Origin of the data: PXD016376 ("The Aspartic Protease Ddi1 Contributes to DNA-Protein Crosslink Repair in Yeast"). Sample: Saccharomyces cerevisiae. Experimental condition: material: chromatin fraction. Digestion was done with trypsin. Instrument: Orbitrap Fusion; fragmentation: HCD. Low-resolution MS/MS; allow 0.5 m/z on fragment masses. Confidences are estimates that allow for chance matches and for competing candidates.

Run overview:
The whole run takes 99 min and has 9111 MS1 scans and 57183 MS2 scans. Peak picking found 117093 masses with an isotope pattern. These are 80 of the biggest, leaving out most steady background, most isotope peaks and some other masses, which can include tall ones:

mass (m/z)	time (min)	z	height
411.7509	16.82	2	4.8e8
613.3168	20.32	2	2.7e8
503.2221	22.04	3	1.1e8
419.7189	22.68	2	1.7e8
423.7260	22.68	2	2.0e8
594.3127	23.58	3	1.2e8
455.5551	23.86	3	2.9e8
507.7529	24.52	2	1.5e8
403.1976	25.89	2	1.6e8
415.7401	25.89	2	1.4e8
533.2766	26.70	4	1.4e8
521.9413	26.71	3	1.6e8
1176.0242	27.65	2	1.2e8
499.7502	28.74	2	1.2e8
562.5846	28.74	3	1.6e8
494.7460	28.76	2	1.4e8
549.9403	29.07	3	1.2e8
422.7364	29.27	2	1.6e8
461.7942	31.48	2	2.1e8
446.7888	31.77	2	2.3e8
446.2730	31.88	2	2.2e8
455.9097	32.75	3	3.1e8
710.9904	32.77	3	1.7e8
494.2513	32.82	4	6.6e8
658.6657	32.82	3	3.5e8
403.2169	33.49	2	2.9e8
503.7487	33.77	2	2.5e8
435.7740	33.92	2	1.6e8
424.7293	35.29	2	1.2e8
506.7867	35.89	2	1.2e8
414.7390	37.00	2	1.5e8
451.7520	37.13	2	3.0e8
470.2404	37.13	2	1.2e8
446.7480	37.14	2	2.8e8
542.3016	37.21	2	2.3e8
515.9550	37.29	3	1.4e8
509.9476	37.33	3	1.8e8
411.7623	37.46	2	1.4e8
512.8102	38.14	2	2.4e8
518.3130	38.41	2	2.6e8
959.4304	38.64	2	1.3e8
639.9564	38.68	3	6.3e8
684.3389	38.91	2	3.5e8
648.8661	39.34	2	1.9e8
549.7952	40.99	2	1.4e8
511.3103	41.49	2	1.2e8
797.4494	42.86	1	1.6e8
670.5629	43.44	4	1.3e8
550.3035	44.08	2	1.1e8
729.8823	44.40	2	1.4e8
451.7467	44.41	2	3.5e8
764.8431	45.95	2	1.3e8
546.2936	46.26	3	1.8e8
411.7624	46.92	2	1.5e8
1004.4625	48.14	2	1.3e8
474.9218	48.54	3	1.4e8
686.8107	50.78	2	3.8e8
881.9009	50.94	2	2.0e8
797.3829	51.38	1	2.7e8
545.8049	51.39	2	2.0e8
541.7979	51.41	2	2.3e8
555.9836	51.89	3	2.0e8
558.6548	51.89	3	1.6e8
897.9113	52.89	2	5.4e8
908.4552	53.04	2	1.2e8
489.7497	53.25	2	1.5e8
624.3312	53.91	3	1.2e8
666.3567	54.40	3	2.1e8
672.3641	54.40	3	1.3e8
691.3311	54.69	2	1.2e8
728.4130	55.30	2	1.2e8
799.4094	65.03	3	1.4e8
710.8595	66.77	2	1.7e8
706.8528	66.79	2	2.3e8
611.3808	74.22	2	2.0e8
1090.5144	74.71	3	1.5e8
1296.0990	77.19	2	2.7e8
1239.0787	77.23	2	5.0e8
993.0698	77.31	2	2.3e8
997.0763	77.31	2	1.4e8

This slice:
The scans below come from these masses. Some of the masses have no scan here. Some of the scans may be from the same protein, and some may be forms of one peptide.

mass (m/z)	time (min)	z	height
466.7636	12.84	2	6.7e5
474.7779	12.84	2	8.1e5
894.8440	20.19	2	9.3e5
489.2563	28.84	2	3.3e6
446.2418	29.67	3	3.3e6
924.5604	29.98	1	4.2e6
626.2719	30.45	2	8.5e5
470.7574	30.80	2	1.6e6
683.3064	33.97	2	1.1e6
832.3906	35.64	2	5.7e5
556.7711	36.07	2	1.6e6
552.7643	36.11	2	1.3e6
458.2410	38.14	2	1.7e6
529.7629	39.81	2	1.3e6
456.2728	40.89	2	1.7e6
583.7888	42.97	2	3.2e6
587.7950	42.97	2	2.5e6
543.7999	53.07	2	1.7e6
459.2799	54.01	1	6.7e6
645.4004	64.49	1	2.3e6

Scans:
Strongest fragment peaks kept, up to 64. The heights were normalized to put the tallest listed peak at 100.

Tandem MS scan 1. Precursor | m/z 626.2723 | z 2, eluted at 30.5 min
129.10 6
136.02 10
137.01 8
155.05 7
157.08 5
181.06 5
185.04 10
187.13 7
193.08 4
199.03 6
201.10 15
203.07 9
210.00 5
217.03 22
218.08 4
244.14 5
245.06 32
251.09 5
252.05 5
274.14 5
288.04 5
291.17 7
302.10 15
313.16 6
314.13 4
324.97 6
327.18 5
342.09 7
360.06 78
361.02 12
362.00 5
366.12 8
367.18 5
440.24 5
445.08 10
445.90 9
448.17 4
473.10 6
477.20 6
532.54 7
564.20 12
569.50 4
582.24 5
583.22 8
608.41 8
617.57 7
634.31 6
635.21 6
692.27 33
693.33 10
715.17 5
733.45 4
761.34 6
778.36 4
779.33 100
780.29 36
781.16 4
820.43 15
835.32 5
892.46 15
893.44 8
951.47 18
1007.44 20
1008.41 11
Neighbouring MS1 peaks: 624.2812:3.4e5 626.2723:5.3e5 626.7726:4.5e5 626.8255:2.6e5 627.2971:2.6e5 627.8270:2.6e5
Top hit: DEDISGASYER[+10.0083]
Confidence: 0.99
Protein: Dolichyl-phosphate-mannose--protein mannosyltransferase 4 (PMT4, P46971)
Fragment annotation: 136.02 [Y immonium], 185.04 [y1], 217.03 [a2], 245.06 [b2], 314.13 [y2], 342.09 [b3-H2O], 360.06 [b3], 361.02 [b3 iso1], 445.08 [a4], 473.10 [b4], 477.20 [y3], 564.20 [y4], 635.21 [y5], 692.27 [y6], 693.33 [y6 iso1], 761.34 [y7-H2O], 779.33 [y7], 780.29 [y7 iso1], 892.46 [y8], 893.44 [y8 iso1], 1007.44 [y9], 1008.41 [y9 iso1]

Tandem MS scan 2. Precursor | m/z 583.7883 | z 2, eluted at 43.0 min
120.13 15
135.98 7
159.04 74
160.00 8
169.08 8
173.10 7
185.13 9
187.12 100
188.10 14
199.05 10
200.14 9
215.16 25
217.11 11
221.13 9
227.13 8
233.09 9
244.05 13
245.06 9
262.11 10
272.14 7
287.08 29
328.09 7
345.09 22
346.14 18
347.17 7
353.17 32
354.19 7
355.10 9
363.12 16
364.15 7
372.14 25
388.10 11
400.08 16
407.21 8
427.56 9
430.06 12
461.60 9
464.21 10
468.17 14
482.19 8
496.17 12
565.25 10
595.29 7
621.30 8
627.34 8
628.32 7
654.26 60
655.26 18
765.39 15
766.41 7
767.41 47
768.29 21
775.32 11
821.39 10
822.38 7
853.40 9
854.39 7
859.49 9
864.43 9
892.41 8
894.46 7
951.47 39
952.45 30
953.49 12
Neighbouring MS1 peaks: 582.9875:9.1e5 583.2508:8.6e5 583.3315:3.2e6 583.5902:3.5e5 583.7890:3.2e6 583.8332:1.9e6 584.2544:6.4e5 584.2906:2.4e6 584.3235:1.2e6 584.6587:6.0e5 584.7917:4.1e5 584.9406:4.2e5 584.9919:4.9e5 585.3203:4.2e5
Top hit: GDNLIASSFDK
Confidence: 0.99
Protein: Ribosome biogenesis protein ERB1 (ERB1, Q04660)
Fragment annotation: 120.13 [F immonium], 173.10 [b2], 244.05 [y2-H2O], 262.11 [y2], 287.08 [b3], 328.09 [y6(2+)], 372.14 [a4], 400.08 [b4], 496.17 [y4], 565.25 [y5-H2O], 654.26 [y6], 655.26 [y6 iso1], 767.41 [y7], 768.29 [y7 iso1]

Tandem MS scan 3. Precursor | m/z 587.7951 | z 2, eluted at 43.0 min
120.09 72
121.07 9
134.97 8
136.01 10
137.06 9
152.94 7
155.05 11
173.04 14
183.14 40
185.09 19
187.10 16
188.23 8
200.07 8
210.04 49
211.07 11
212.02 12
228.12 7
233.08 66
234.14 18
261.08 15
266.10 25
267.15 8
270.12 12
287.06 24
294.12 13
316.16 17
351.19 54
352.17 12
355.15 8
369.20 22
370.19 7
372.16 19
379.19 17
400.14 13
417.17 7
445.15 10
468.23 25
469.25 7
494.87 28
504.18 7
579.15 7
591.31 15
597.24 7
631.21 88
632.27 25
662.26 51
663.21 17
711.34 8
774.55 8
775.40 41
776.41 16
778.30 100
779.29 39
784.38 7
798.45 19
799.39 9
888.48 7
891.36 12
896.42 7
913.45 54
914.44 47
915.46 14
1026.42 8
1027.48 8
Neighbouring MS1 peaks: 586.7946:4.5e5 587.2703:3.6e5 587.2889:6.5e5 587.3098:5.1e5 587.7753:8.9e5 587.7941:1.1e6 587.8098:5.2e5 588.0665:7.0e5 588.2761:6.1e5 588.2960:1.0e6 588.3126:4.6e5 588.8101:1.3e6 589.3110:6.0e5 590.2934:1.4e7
Against scan 2, this peptide measures about 8.01 Da heavier. Recurring here: that scan's b2, b3 and b4. Shifted by that mass: that scan's y4 to 504.18, y6 to 662.26, y7 to 775.40.
Top hit: GDNLIASSFDK[+8.0142]
Confidence: 0.99
Protein: Ribosome biogenesis protein ERB1 (ERB1, Q04660)
Fragment annotation: 120.09 [F immonium], 155.05 [y1 or b2-H2O], 173.04 [b2], 270.12 [y2 or b3-NH3], 287.06 [b3], 372.16 [a4], 400.14 [b4], 417.17 [y3], 504.18 [y4], 591.31 [y5], 662.26 [y6], 663.21 [y6 iso1], 775.40 [y7], 776.41 [y7 iso1]

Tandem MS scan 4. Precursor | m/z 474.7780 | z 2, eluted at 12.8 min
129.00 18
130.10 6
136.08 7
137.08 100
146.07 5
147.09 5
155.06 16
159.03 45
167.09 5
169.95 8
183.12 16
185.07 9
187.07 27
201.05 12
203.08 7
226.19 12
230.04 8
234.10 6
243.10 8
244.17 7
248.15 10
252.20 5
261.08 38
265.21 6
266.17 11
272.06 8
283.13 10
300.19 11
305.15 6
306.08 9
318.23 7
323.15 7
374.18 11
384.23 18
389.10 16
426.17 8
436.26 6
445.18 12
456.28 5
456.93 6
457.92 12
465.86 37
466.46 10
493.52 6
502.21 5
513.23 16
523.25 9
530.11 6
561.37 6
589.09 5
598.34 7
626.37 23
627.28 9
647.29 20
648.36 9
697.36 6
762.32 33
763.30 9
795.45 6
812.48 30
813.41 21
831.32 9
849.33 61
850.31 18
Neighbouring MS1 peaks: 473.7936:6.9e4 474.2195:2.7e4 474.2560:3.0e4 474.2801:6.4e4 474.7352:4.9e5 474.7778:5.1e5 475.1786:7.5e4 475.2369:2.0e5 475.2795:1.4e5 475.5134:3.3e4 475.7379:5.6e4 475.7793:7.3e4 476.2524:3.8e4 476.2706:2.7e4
Top hit: K[+8.0142]WIETQK[+8.0142]
Confidence: 0.99
Protein: Dolichyl-phosphate-mannose--protein mannosyltransferase 4 (PMT4, P46971)
Fragment annotation: 137.08 [y1-H2O], 155.06 [y1], 159.03 [W immonium], 265.21 [y2-H2O], 266.17 [y2-NH3], 283.13 [y2], 305.15 [b2-H2O], 306.08 [b2-NH3], 323.15 [b2], 384.23 [y3], 436.26 [b3], 465.86 [p-H2O(2+)], 513.23 [y4], 626.37 [y5], 627.28 [y5 iso1], 795.45 [y6-NH3], 812.48 [y6]

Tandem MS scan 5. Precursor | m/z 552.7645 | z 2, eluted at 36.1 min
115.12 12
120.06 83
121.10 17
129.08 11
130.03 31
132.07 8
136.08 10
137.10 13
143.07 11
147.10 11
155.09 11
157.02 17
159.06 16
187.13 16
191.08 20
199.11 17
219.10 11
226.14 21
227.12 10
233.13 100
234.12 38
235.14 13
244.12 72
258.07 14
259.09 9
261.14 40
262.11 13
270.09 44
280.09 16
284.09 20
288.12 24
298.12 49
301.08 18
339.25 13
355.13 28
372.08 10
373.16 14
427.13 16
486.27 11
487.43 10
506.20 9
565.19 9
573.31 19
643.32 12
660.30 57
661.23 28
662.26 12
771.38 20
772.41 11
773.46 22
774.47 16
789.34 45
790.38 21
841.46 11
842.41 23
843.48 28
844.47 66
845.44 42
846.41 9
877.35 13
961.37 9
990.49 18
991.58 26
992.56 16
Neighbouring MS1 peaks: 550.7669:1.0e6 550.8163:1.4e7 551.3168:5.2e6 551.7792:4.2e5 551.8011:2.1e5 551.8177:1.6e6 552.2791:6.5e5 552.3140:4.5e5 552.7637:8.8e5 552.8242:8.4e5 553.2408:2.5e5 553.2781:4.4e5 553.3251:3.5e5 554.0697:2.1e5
Top hit: EWESSIEPK
Confidence: 0.99
Protein: UPF0674 endoplasmic reticulum membrane protein YNR021W (YNR021W, P53723)
Fragment annotation: 129.08 [y1-H2O], 147.10 [y1], 159.06 [W immonium], 226.14 [y2-H2O], 244.12 [y2], 288.12 [a2], 298.12 [b2-H2O], 355.13 [y3-H2O], 373.16 [y3], 427.13 [b3-H2O], 486.27 [y4], 573.31 [y5], 643.32 [y6-NH3], 660.30 [y6], 661.23 [y6 iso1], 771.38 [y7-H2O], 772.41 [y7-H2O iso1], 789.34 [y7], 790.38 [y7 iso1]

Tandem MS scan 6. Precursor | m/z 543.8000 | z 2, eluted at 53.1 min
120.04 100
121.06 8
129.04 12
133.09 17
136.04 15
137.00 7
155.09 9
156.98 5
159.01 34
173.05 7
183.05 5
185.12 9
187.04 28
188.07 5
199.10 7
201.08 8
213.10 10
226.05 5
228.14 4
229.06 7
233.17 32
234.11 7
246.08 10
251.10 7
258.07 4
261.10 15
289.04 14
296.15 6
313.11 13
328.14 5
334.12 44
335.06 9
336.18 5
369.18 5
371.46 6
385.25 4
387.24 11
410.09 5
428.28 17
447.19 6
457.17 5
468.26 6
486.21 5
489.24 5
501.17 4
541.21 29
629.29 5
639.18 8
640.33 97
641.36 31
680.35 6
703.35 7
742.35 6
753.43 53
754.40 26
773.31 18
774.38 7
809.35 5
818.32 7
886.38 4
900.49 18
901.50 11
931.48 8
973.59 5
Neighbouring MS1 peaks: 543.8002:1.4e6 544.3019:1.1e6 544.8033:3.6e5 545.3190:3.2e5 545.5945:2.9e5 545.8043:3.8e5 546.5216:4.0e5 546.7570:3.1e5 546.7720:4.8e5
Top hit: DAFIVLDSAK[+8.0142]
Confidence: 0.99
Protein: Putative aldehyde dehydrogenase-like protein YHR039C (MSC7, P38694)
Fragment annotation: 120.04 [F immonium], 155.09 [y1], 159.01 [a2], 187.04 [b2], 226.05 [y2], 296.15 [y3-NH3], 313.11 [y3], 334.12 [b3], 410.09 [y4-H2O], 428.28 [y4], 447.19 [b4], 486.21 [y9(2+)], 541.21 [y5], 640.33 [y6], 641.36 [y6 iso1], 753.43 [y7], 754.40 [y7 iso1], 774.38 [b7], 900.49 [y8], 901.50 [y8 iso1]

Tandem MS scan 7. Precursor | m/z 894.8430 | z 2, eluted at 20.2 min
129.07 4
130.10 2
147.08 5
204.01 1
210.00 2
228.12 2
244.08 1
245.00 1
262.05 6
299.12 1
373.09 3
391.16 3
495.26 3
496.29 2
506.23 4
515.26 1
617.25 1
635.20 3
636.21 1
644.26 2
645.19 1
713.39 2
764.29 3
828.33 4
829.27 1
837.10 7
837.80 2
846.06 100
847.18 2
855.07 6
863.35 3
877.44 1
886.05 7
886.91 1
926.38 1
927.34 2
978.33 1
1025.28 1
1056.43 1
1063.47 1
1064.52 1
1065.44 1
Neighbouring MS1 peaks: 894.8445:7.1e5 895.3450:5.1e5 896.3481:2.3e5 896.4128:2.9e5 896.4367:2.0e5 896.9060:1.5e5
Top hit: RAASEES[+79.9663]DVEEDEDK
Confidence: 0.90
Protein: Ribosome biogenesis protein ERB1 (ERB1, Q04660)
Fragment annotation: 147.08 [y1], 262.05 [y2], 373.09 [y3-H2O], 391.16 [y3], 506.23 [y4], 635.20 [y5], 636.21 [y5 iso1], 713.39 [b7-H3PO4], 764.29 [y6], 828.33 [b8-H3PO4], 829.27 [b8-H3PO4 iso1], 846.06 [p-H3PO4(2+)], 863.35 [y7], 886.05 [p-H2O(2+)], 927.34 [b9-H3PO4], 1056.43 [b10-H3PO4]

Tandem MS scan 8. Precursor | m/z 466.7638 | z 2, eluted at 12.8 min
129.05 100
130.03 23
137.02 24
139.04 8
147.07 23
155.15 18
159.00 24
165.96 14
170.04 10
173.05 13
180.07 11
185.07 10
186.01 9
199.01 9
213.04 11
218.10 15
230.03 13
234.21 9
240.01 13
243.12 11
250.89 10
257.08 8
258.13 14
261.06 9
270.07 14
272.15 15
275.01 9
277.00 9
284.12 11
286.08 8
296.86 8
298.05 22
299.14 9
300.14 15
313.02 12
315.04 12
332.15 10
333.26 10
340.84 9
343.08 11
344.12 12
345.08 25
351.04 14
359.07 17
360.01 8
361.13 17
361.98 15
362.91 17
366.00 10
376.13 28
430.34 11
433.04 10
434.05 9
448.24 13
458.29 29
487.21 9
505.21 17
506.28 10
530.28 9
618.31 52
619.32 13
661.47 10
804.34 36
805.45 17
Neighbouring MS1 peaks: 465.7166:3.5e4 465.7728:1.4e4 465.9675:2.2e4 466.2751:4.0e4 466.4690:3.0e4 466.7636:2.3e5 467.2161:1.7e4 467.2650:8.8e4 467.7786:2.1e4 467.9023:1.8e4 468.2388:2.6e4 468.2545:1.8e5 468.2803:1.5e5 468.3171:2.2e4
Top hit: KWIETQK
Confidence: 0.99
Protein: Dolichyl-phosphate-mannose--protein mannosyltransferase 4 (PMT4, P46971)
Fragment annotation: 129.05 [y1-H2O], 147.07 [y1], 159.00 [W immonium], 257.08 [y2-H2O], 258.13 [y2-NH3], 275.01 [y2], 298.05 [b2-NH3], 376.13 [y3], 487.21 [y4-H2O], 505.21 [y4], 618.31 [y5], 619.32 [y5 iso1], 804.34 [y6], 805.45 [y6 iso1]

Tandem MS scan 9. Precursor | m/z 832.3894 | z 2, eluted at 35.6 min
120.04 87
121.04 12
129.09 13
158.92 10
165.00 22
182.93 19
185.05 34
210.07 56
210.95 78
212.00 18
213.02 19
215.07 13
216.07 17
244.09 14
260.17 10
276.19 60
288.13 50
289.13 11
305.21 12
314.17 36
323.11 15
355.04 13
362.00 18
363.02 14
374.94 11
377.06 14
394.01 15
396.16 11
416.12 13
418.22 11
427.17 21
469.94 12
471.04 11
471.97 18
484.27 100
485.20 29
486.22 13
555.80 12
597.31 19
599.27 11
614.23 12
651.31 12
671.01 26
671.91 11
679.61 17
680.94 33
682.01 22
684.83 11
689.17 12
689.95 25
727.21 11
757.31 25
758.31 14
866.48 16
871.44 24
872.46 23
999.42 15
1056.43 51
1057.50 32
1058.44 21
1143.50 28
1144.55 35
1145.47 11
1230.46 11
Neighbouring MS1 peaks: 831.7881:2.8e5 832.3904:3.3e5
Top hit: GTFQSSGQNC[+57.0215]IGIER[+10.0083]
Confidence: 0.99
Protein: Putative aldehyde dehydrogenase-like protein YHR039C (MSC7, P38694)
Fragment annotation: 120.04 [F immonium], 158.92 [b2], 185.05 [y1], 288.13 [b3-H2O], 314.17 [y2], 416.12 [b4-H2O], 427.17 [y3], 484.27 [y4], 485.20 [y4 iso1], 597.31 [y5], 757.31 [y6], 758.31 [y6 iso1], 871.44 [y7], 999.42 [y8], 1056.43 [y9], 1057.50 [y9 iso1], 1143.50 [y10], 1230.46 [y11]

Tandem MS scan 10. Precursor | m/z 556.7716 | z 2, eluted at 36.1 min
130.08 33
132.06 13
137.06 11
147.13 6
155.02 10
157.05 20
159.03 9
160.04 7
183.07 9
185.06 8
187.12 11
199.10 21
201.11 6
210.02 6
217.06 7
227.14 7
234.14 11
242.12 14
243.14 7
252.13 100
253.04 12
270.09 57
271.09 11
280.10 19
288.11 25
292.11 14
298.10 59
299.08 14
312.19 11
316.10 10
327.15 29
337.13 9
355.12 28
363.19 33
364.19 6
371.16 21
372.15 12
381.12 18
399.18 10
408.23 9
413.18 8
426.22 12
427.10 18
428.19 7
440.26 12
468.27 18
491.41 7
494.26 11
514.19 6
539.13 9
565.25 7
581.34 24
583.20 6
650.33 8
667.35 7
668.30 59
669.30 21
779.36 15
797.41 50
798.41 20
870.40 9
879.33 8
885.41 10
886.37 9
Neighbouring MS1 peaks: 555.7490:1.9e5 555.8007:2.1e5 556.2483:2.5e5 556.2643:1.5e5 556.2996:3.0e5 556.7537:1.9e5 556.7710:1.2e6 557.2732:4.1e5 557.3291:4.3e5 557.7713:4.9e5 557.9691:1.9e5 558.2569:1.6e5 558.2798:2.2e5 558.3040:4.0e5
Relative to scan 5, this peptide measures about 8.01 Da heavier. Moved by the same mass: that scan's y1 to 155.02, y2 to 252.13, y3 to 381.12, y4 to 494.26, y5 to 581.34.
Top hit: EWESSIEPK[+8.0142]
Confidence: 0.99
Protein: UPF0674 endoplasmic reticulum membrane protein YNR021W (YNR021W, P53723)
Fragment annotation: 137.06 [y1-H2O], 155.02 [y1], 159.03 [W immonium], 234.14 [y2-H2O], 252.13 [y2], 288.11 [a2], 298.10 [b2-H2O], 316.10 [b2], 363.19 [y3-H2O], 381.12 [y3], 399.18 [y7(2+)], 427.10 [b3-H2O], 428.19 [b3-H2O iso1], 494.26 [y4], 514.19 [b4-H2O], 581.34 [y5], 650.33 [y6-H2O], 668.30 [y6], 669.30 [y6 iso1], 779.36 [y7-H2O], 797.41 [y7], 798.41 [y7 iso1]

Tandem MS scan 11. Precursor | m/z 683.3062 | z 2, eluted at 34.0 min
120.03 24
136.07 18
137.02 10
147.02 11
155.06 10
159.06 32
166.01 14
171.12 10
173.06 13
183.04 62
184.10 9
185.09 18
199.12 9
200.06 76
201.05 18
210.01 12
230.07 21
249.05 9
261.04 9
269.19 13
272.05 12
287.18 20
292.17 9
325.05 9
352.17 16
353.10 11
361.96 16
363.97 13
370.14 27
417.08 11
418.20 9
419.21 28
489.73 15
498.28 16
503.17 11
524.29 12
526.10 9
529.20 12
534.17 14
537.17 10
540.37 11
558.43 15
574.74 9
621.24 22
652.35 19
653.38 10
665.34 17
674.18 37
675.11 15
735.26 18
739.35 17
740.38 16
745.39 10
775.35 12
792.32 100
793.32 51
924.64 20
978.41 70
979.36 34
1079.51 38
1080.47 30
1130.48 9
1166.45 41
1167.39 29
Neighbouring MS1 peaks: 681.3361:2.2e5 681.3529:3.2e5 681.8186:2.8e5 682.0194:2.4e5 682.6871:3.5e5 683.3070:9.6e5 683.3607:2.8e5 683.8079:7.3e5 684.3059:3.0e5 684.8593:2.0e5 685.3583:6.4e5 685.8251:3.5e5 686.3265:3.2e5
Top hit: AQSTWGNSDFSR[+10.0083]
Confidence: 0.99
Protein: Putative aldehyde dehydrogenase-like protein YHR039C (MSC7, P38694)
Fragment annotation: 120.03 [F immonium], 159.06 [W immonium], 183.04 [b2-NH3], 185.09 [y1], 200.06 [b2], 269.19 [b3-H2O], 272.05 [y2], 287.18 [b3], 370.14 [b4-H2O], 419.21 [y3], 489.73 [y8(2+)], 534.17 [y4], 540.37 [y9(2+)], 621.24 [y5], 674.18 [p-H2O(2+)], 735.26 [y6], 745.39 [b7], 792.32 [y7], 793.32 [y7 iso1], 978.41 [y8], 979.36 [y8 iso1], 1079.51 [y9], 1080.47 [y9 iso1], 1166.45 [y10], 1167.39 [y10 iso1]

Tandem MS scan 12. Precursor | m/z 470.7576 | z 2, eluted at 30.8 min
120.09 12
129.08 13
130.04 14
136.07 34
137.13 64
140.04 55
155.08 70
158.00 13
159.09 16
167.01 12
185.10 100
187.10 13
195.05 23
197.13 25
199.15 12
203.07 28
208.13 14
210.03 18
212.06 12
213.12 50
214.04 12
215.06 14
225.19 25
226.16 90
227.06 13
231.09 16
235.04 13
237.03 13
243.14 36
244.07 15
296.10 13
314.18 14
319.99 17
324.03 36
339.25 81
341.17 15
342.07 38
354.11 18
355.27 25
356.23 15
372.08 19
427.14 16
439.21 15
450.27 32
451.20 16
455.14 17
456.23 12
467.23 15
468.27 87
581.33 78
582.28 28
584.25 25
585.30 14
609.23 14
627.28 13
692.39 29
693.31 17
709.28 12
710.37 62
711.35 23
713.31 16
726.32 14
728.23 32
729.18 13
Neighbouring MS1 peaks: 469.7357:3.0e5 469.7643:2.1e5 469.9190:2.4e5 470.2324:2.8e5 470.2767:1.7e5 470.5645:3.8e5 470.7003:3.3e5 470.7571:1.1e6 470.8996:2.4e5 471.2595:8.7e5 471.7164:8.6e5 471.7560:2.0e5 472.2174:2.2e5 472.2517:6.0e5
Top hit: ETELELAK[+8.0142]
Confidence: 0.99
Protein: UPF0674 endoplasmic reticulum membrane protein YNR021W (YNR021W, P53723)
Fragment annotation: 137.13 [y1-H2O], 155.08 [y1], 203.07 [a2], 208.13 [y2-H2O], 213.12 [b2-H2O], 226.16 [y2], 231.09 [b2], 339.25 [y3], 342.07 [b3-H2O], 455.14 [b4-H2O], 468.27 [y4], 581.33 [y5], 582.28 [y5 iso1], 584.25 [b5-H2O], 692.39 [y6-H2O], 693.31 [y6-H2O iso1], 710.37 [y6], 711.35 [y6 iso1]

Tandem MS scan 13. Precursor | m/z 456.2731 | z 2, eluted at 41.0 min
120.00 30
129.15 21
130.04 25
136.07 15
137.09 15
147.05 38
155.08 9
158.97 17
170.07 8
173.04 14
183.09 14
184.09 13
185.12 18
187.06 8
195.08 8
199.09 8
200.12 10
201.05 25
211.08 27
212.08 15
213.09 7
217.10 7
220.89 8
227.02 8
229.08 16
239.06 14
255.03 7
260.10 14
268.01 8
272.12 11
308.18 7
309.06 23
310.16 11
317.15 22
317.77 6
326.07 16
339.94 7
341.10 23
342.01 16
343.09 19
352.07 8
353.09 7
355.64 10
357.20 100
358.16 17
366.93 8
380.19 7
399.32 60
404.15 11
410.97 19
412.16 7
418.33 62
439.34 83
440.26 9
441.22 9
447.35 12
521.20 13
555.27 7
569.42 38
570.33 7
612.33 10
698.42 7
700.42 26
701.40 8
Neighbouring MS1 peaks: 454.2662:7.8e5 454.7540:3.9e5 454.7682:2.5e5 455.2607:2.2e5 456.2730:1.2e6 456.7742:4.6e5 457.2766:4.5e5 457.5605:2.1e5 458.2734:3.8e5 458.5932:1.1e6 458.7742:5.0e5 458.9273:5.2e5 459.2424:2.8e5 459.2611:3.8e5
Top hit: NPMIVPLK
Confidence: 0.99
Protein: Ribosome biogenesis protein ERB1 (ERB1, Q04660)
Fragment annotation: 130.04 [y1-NH3], 147.05 [y1], 195.08 [b2-NH3], 212.08 [b2], 260.10 [y2], 326.07 [b3-NH3], 343.09 [b3], 357.20 [y3], 358.16 [y3 iso1], 399.32 [y7(2+)], 447.35 [p-H2O(2+)], 555.27 [b5], 569.42 [y5], 570.33 [y5 iso1], 700.42 [y6], 701.40 [y6 iso1]

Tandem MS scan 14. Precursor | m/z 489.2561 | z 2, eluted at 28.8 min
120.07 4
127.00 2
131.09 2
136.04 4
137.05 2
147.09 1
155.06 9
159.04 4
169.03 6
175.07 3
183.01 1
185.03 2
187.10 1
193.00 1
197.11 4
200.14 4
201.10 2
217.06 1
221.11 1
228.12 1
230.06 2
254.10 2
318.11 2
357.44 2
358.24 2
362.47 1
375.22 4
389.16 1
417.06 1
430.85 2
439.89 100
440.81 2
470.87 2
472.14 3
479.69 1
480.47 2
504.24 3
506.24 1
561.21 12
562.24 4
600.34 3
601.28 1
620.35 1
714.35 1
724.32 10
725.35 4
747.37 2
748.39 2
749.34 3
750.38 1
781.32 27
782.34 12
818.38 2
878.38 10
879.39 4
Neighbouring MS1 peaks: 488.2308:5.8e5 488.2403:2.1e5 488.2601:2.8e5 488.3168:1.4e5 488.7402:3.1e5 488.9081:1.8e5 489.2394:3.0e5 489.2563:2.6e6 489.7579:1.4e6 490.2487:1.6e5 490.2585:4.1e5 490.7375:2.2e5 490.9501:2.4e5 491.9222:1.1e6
Top hit: VPGYGESIR
Confidence: 0.99
Protein: Ribosome biogenesis protein ERB1 (ERB1, Q04660)
Fragment annotation: 136.04 [Y immonium], 169.03 [a2], 175.07 [y1], 197.11 [b2], 375.22 [y3], 439.89 [y8(2+)], 504.24 [y4], 561.21 [y5], 562.24 [y5 iso1], 724.32 [y6], 725.35 [y6 iso1], 781.32 [y7], 782.34 [y7 iso1], 878.38 [y8], 879.39 [y8 iso1]

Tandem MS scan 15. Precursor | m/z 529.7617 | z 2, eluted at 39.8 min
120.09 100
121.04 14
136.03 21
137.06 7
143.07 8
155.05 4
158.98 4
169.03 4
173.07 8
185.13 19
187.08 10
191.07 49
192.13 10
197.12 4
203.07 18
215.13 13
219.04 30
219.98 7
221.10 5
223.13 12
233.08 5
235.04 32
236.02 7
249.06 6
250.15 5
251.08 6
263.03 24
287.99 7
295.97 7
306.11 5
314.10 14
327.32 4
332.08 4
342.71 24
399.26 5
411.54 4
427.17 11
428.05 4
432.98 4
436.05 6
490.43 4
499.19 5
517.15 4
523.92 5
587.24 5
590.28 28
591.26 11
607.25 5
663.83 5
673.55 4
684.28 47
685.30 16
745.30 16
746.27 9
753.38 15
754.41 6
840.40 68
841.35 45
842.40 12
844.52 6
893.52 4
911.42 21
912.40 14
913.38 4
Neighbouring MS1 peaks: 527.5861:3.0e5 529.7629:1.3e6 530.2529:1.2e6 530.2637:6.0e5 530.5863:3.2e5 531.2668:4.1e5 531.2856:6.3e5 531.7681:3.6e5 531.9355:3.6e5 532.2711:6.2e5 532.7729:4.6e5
Top hit: FASYYLER[+10.0083]
Confidence: 0.99
Protein: Dolichyl-phosphate-mannose--protein mannosyltransferase 4 (PMT4, P46971)
Fragment annotation: 136.03 [Y immonium], 185.13 [y1], 191.07 [a2], 219.04 [b2], 306.11 [b3], 314.10 [y2], 427.17 [y3], 428.05 [y3 iso1], 590.28 [y4], 591.26 [y4 iso1], 745.30 [b6], 746.27 [b6 iso1], 753.38 [y5], 754.41 [y5 iso1], 840.40 [y6], 841.35 [y6 iso1], 911.42 [y7], 912.40 [y7 iso1]

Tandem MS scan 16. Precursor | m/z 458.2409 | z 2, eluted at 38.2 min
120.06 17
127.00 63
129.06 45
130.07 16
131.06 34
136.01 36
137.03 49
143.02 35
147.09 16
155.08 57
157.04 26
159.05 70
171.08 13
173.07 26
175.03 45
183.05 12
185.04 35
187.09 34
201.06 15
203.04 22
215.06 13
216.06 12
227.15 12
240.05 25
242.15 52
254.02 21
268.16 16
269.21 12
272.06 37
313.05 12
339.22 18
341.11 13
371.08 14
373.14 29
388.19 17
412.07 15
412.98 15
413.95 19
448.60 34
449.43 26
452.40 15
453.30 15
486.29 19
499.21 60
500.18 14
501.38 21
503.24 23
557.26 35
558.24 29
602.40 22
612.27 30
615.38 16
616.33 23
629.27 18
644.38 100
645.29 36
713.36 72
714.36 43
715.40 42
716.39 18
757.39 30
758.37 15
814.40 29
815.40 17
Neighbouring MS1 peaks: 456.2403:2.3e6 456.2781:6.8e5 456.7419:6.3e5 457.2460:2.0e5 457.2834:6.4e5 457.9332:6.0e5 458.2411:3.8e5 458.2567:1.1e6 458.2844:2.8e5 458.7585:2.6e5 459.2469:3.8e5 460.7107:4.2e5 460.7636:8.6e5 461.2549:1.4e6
Top hit: AMTIWQR[+10.0083]
Confidence: 0.98
Protein: UPF0674 endoplasmic reticulum membrane protein YNR021W (YNR021W, P53723)
Fragment annotation: 159.05 [W immonium], 175.03 [a2], 185.04 [y1], 203.04 [b2], 313.05 [y2], 499.21 [y3], 500.18 [y3 iso1], 612.27 [y4], 713.36 [y5], 714.36 [y5 iso1]

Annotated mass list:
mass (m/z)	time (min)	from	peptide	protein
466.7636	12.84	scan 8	KWIETQK	PMT4
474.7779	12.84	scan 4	K[+8.0142]WIETQK[+8.0142]	PMT4
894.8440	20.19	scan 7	RAASEES[+79.9663]DVEEDEDK	ERB1
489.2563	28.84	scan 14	VPGYGESIR	ERB1
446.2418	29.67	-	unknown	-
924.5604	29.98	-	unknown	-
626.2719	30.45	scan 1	DEDISGASYER[+10.0083]	PMT4
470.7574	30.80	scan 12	ETELELAK[+8.0142]	YNR021W
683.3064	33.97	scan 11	AQSTWGNSDFSR[+10.0083]	MSC7
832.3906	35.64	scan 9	GTFQSSGQNC[+57.0215]IGIER[+10.0083]	MSC7
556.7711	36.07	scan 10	EWESSIEPK[+8.0142]	YNR021W
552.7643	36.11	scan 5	EWESSIEPK	YNR021W
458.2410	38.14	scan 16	AMTIWQR[+10.0083]	YNR021W
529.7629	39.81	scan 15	FASYYLER[+10.0083]	PMT4
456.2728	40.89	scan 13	NPMIVPLK	ERB1
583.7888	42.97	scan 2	GDNLIASSFDK	ERB1
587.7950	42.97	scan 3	GDNLIASSFDK[+8.0142]	ERB1
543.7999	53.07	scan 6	DAFIVLDSAK[+8.0142]	MSC7
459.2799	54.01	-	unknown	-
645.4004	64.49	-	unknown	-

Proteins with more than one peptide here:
- Scans 1, 4, 8 and 15: 3 peptides of Dolichyl-phosphate-mannose--protein mannosyltransferase 4 (PMT4, P46971). These scans cover residues 87-94, 544-550 and 696-706 of its 762 residues.
- Scans 2, 3, 7, 13 and 14: 4 peptides of Ribosome biogenesis protein ERB1 (ERB1, Q04660). These scans cover residues 17-31, 377-385, 692-702 and 761-768 of its 807 residues.
- Scans 5, 10, 12 and 16: 3 peptides of UPF0674 endoplasmic reticulum membrane protein YNR021W (YNR021W, P53723). These scans cover residues 33-39, 276-284 and 353-360 of its 404 residues.
- Scans 6, 9 and 11: 3 peptides of Putative aldehyde dehydrogenase-like protein YHR039C (MSC7, P38694). These scans cover residues 144-155, 359-368 and 380-394 of its 644 residues.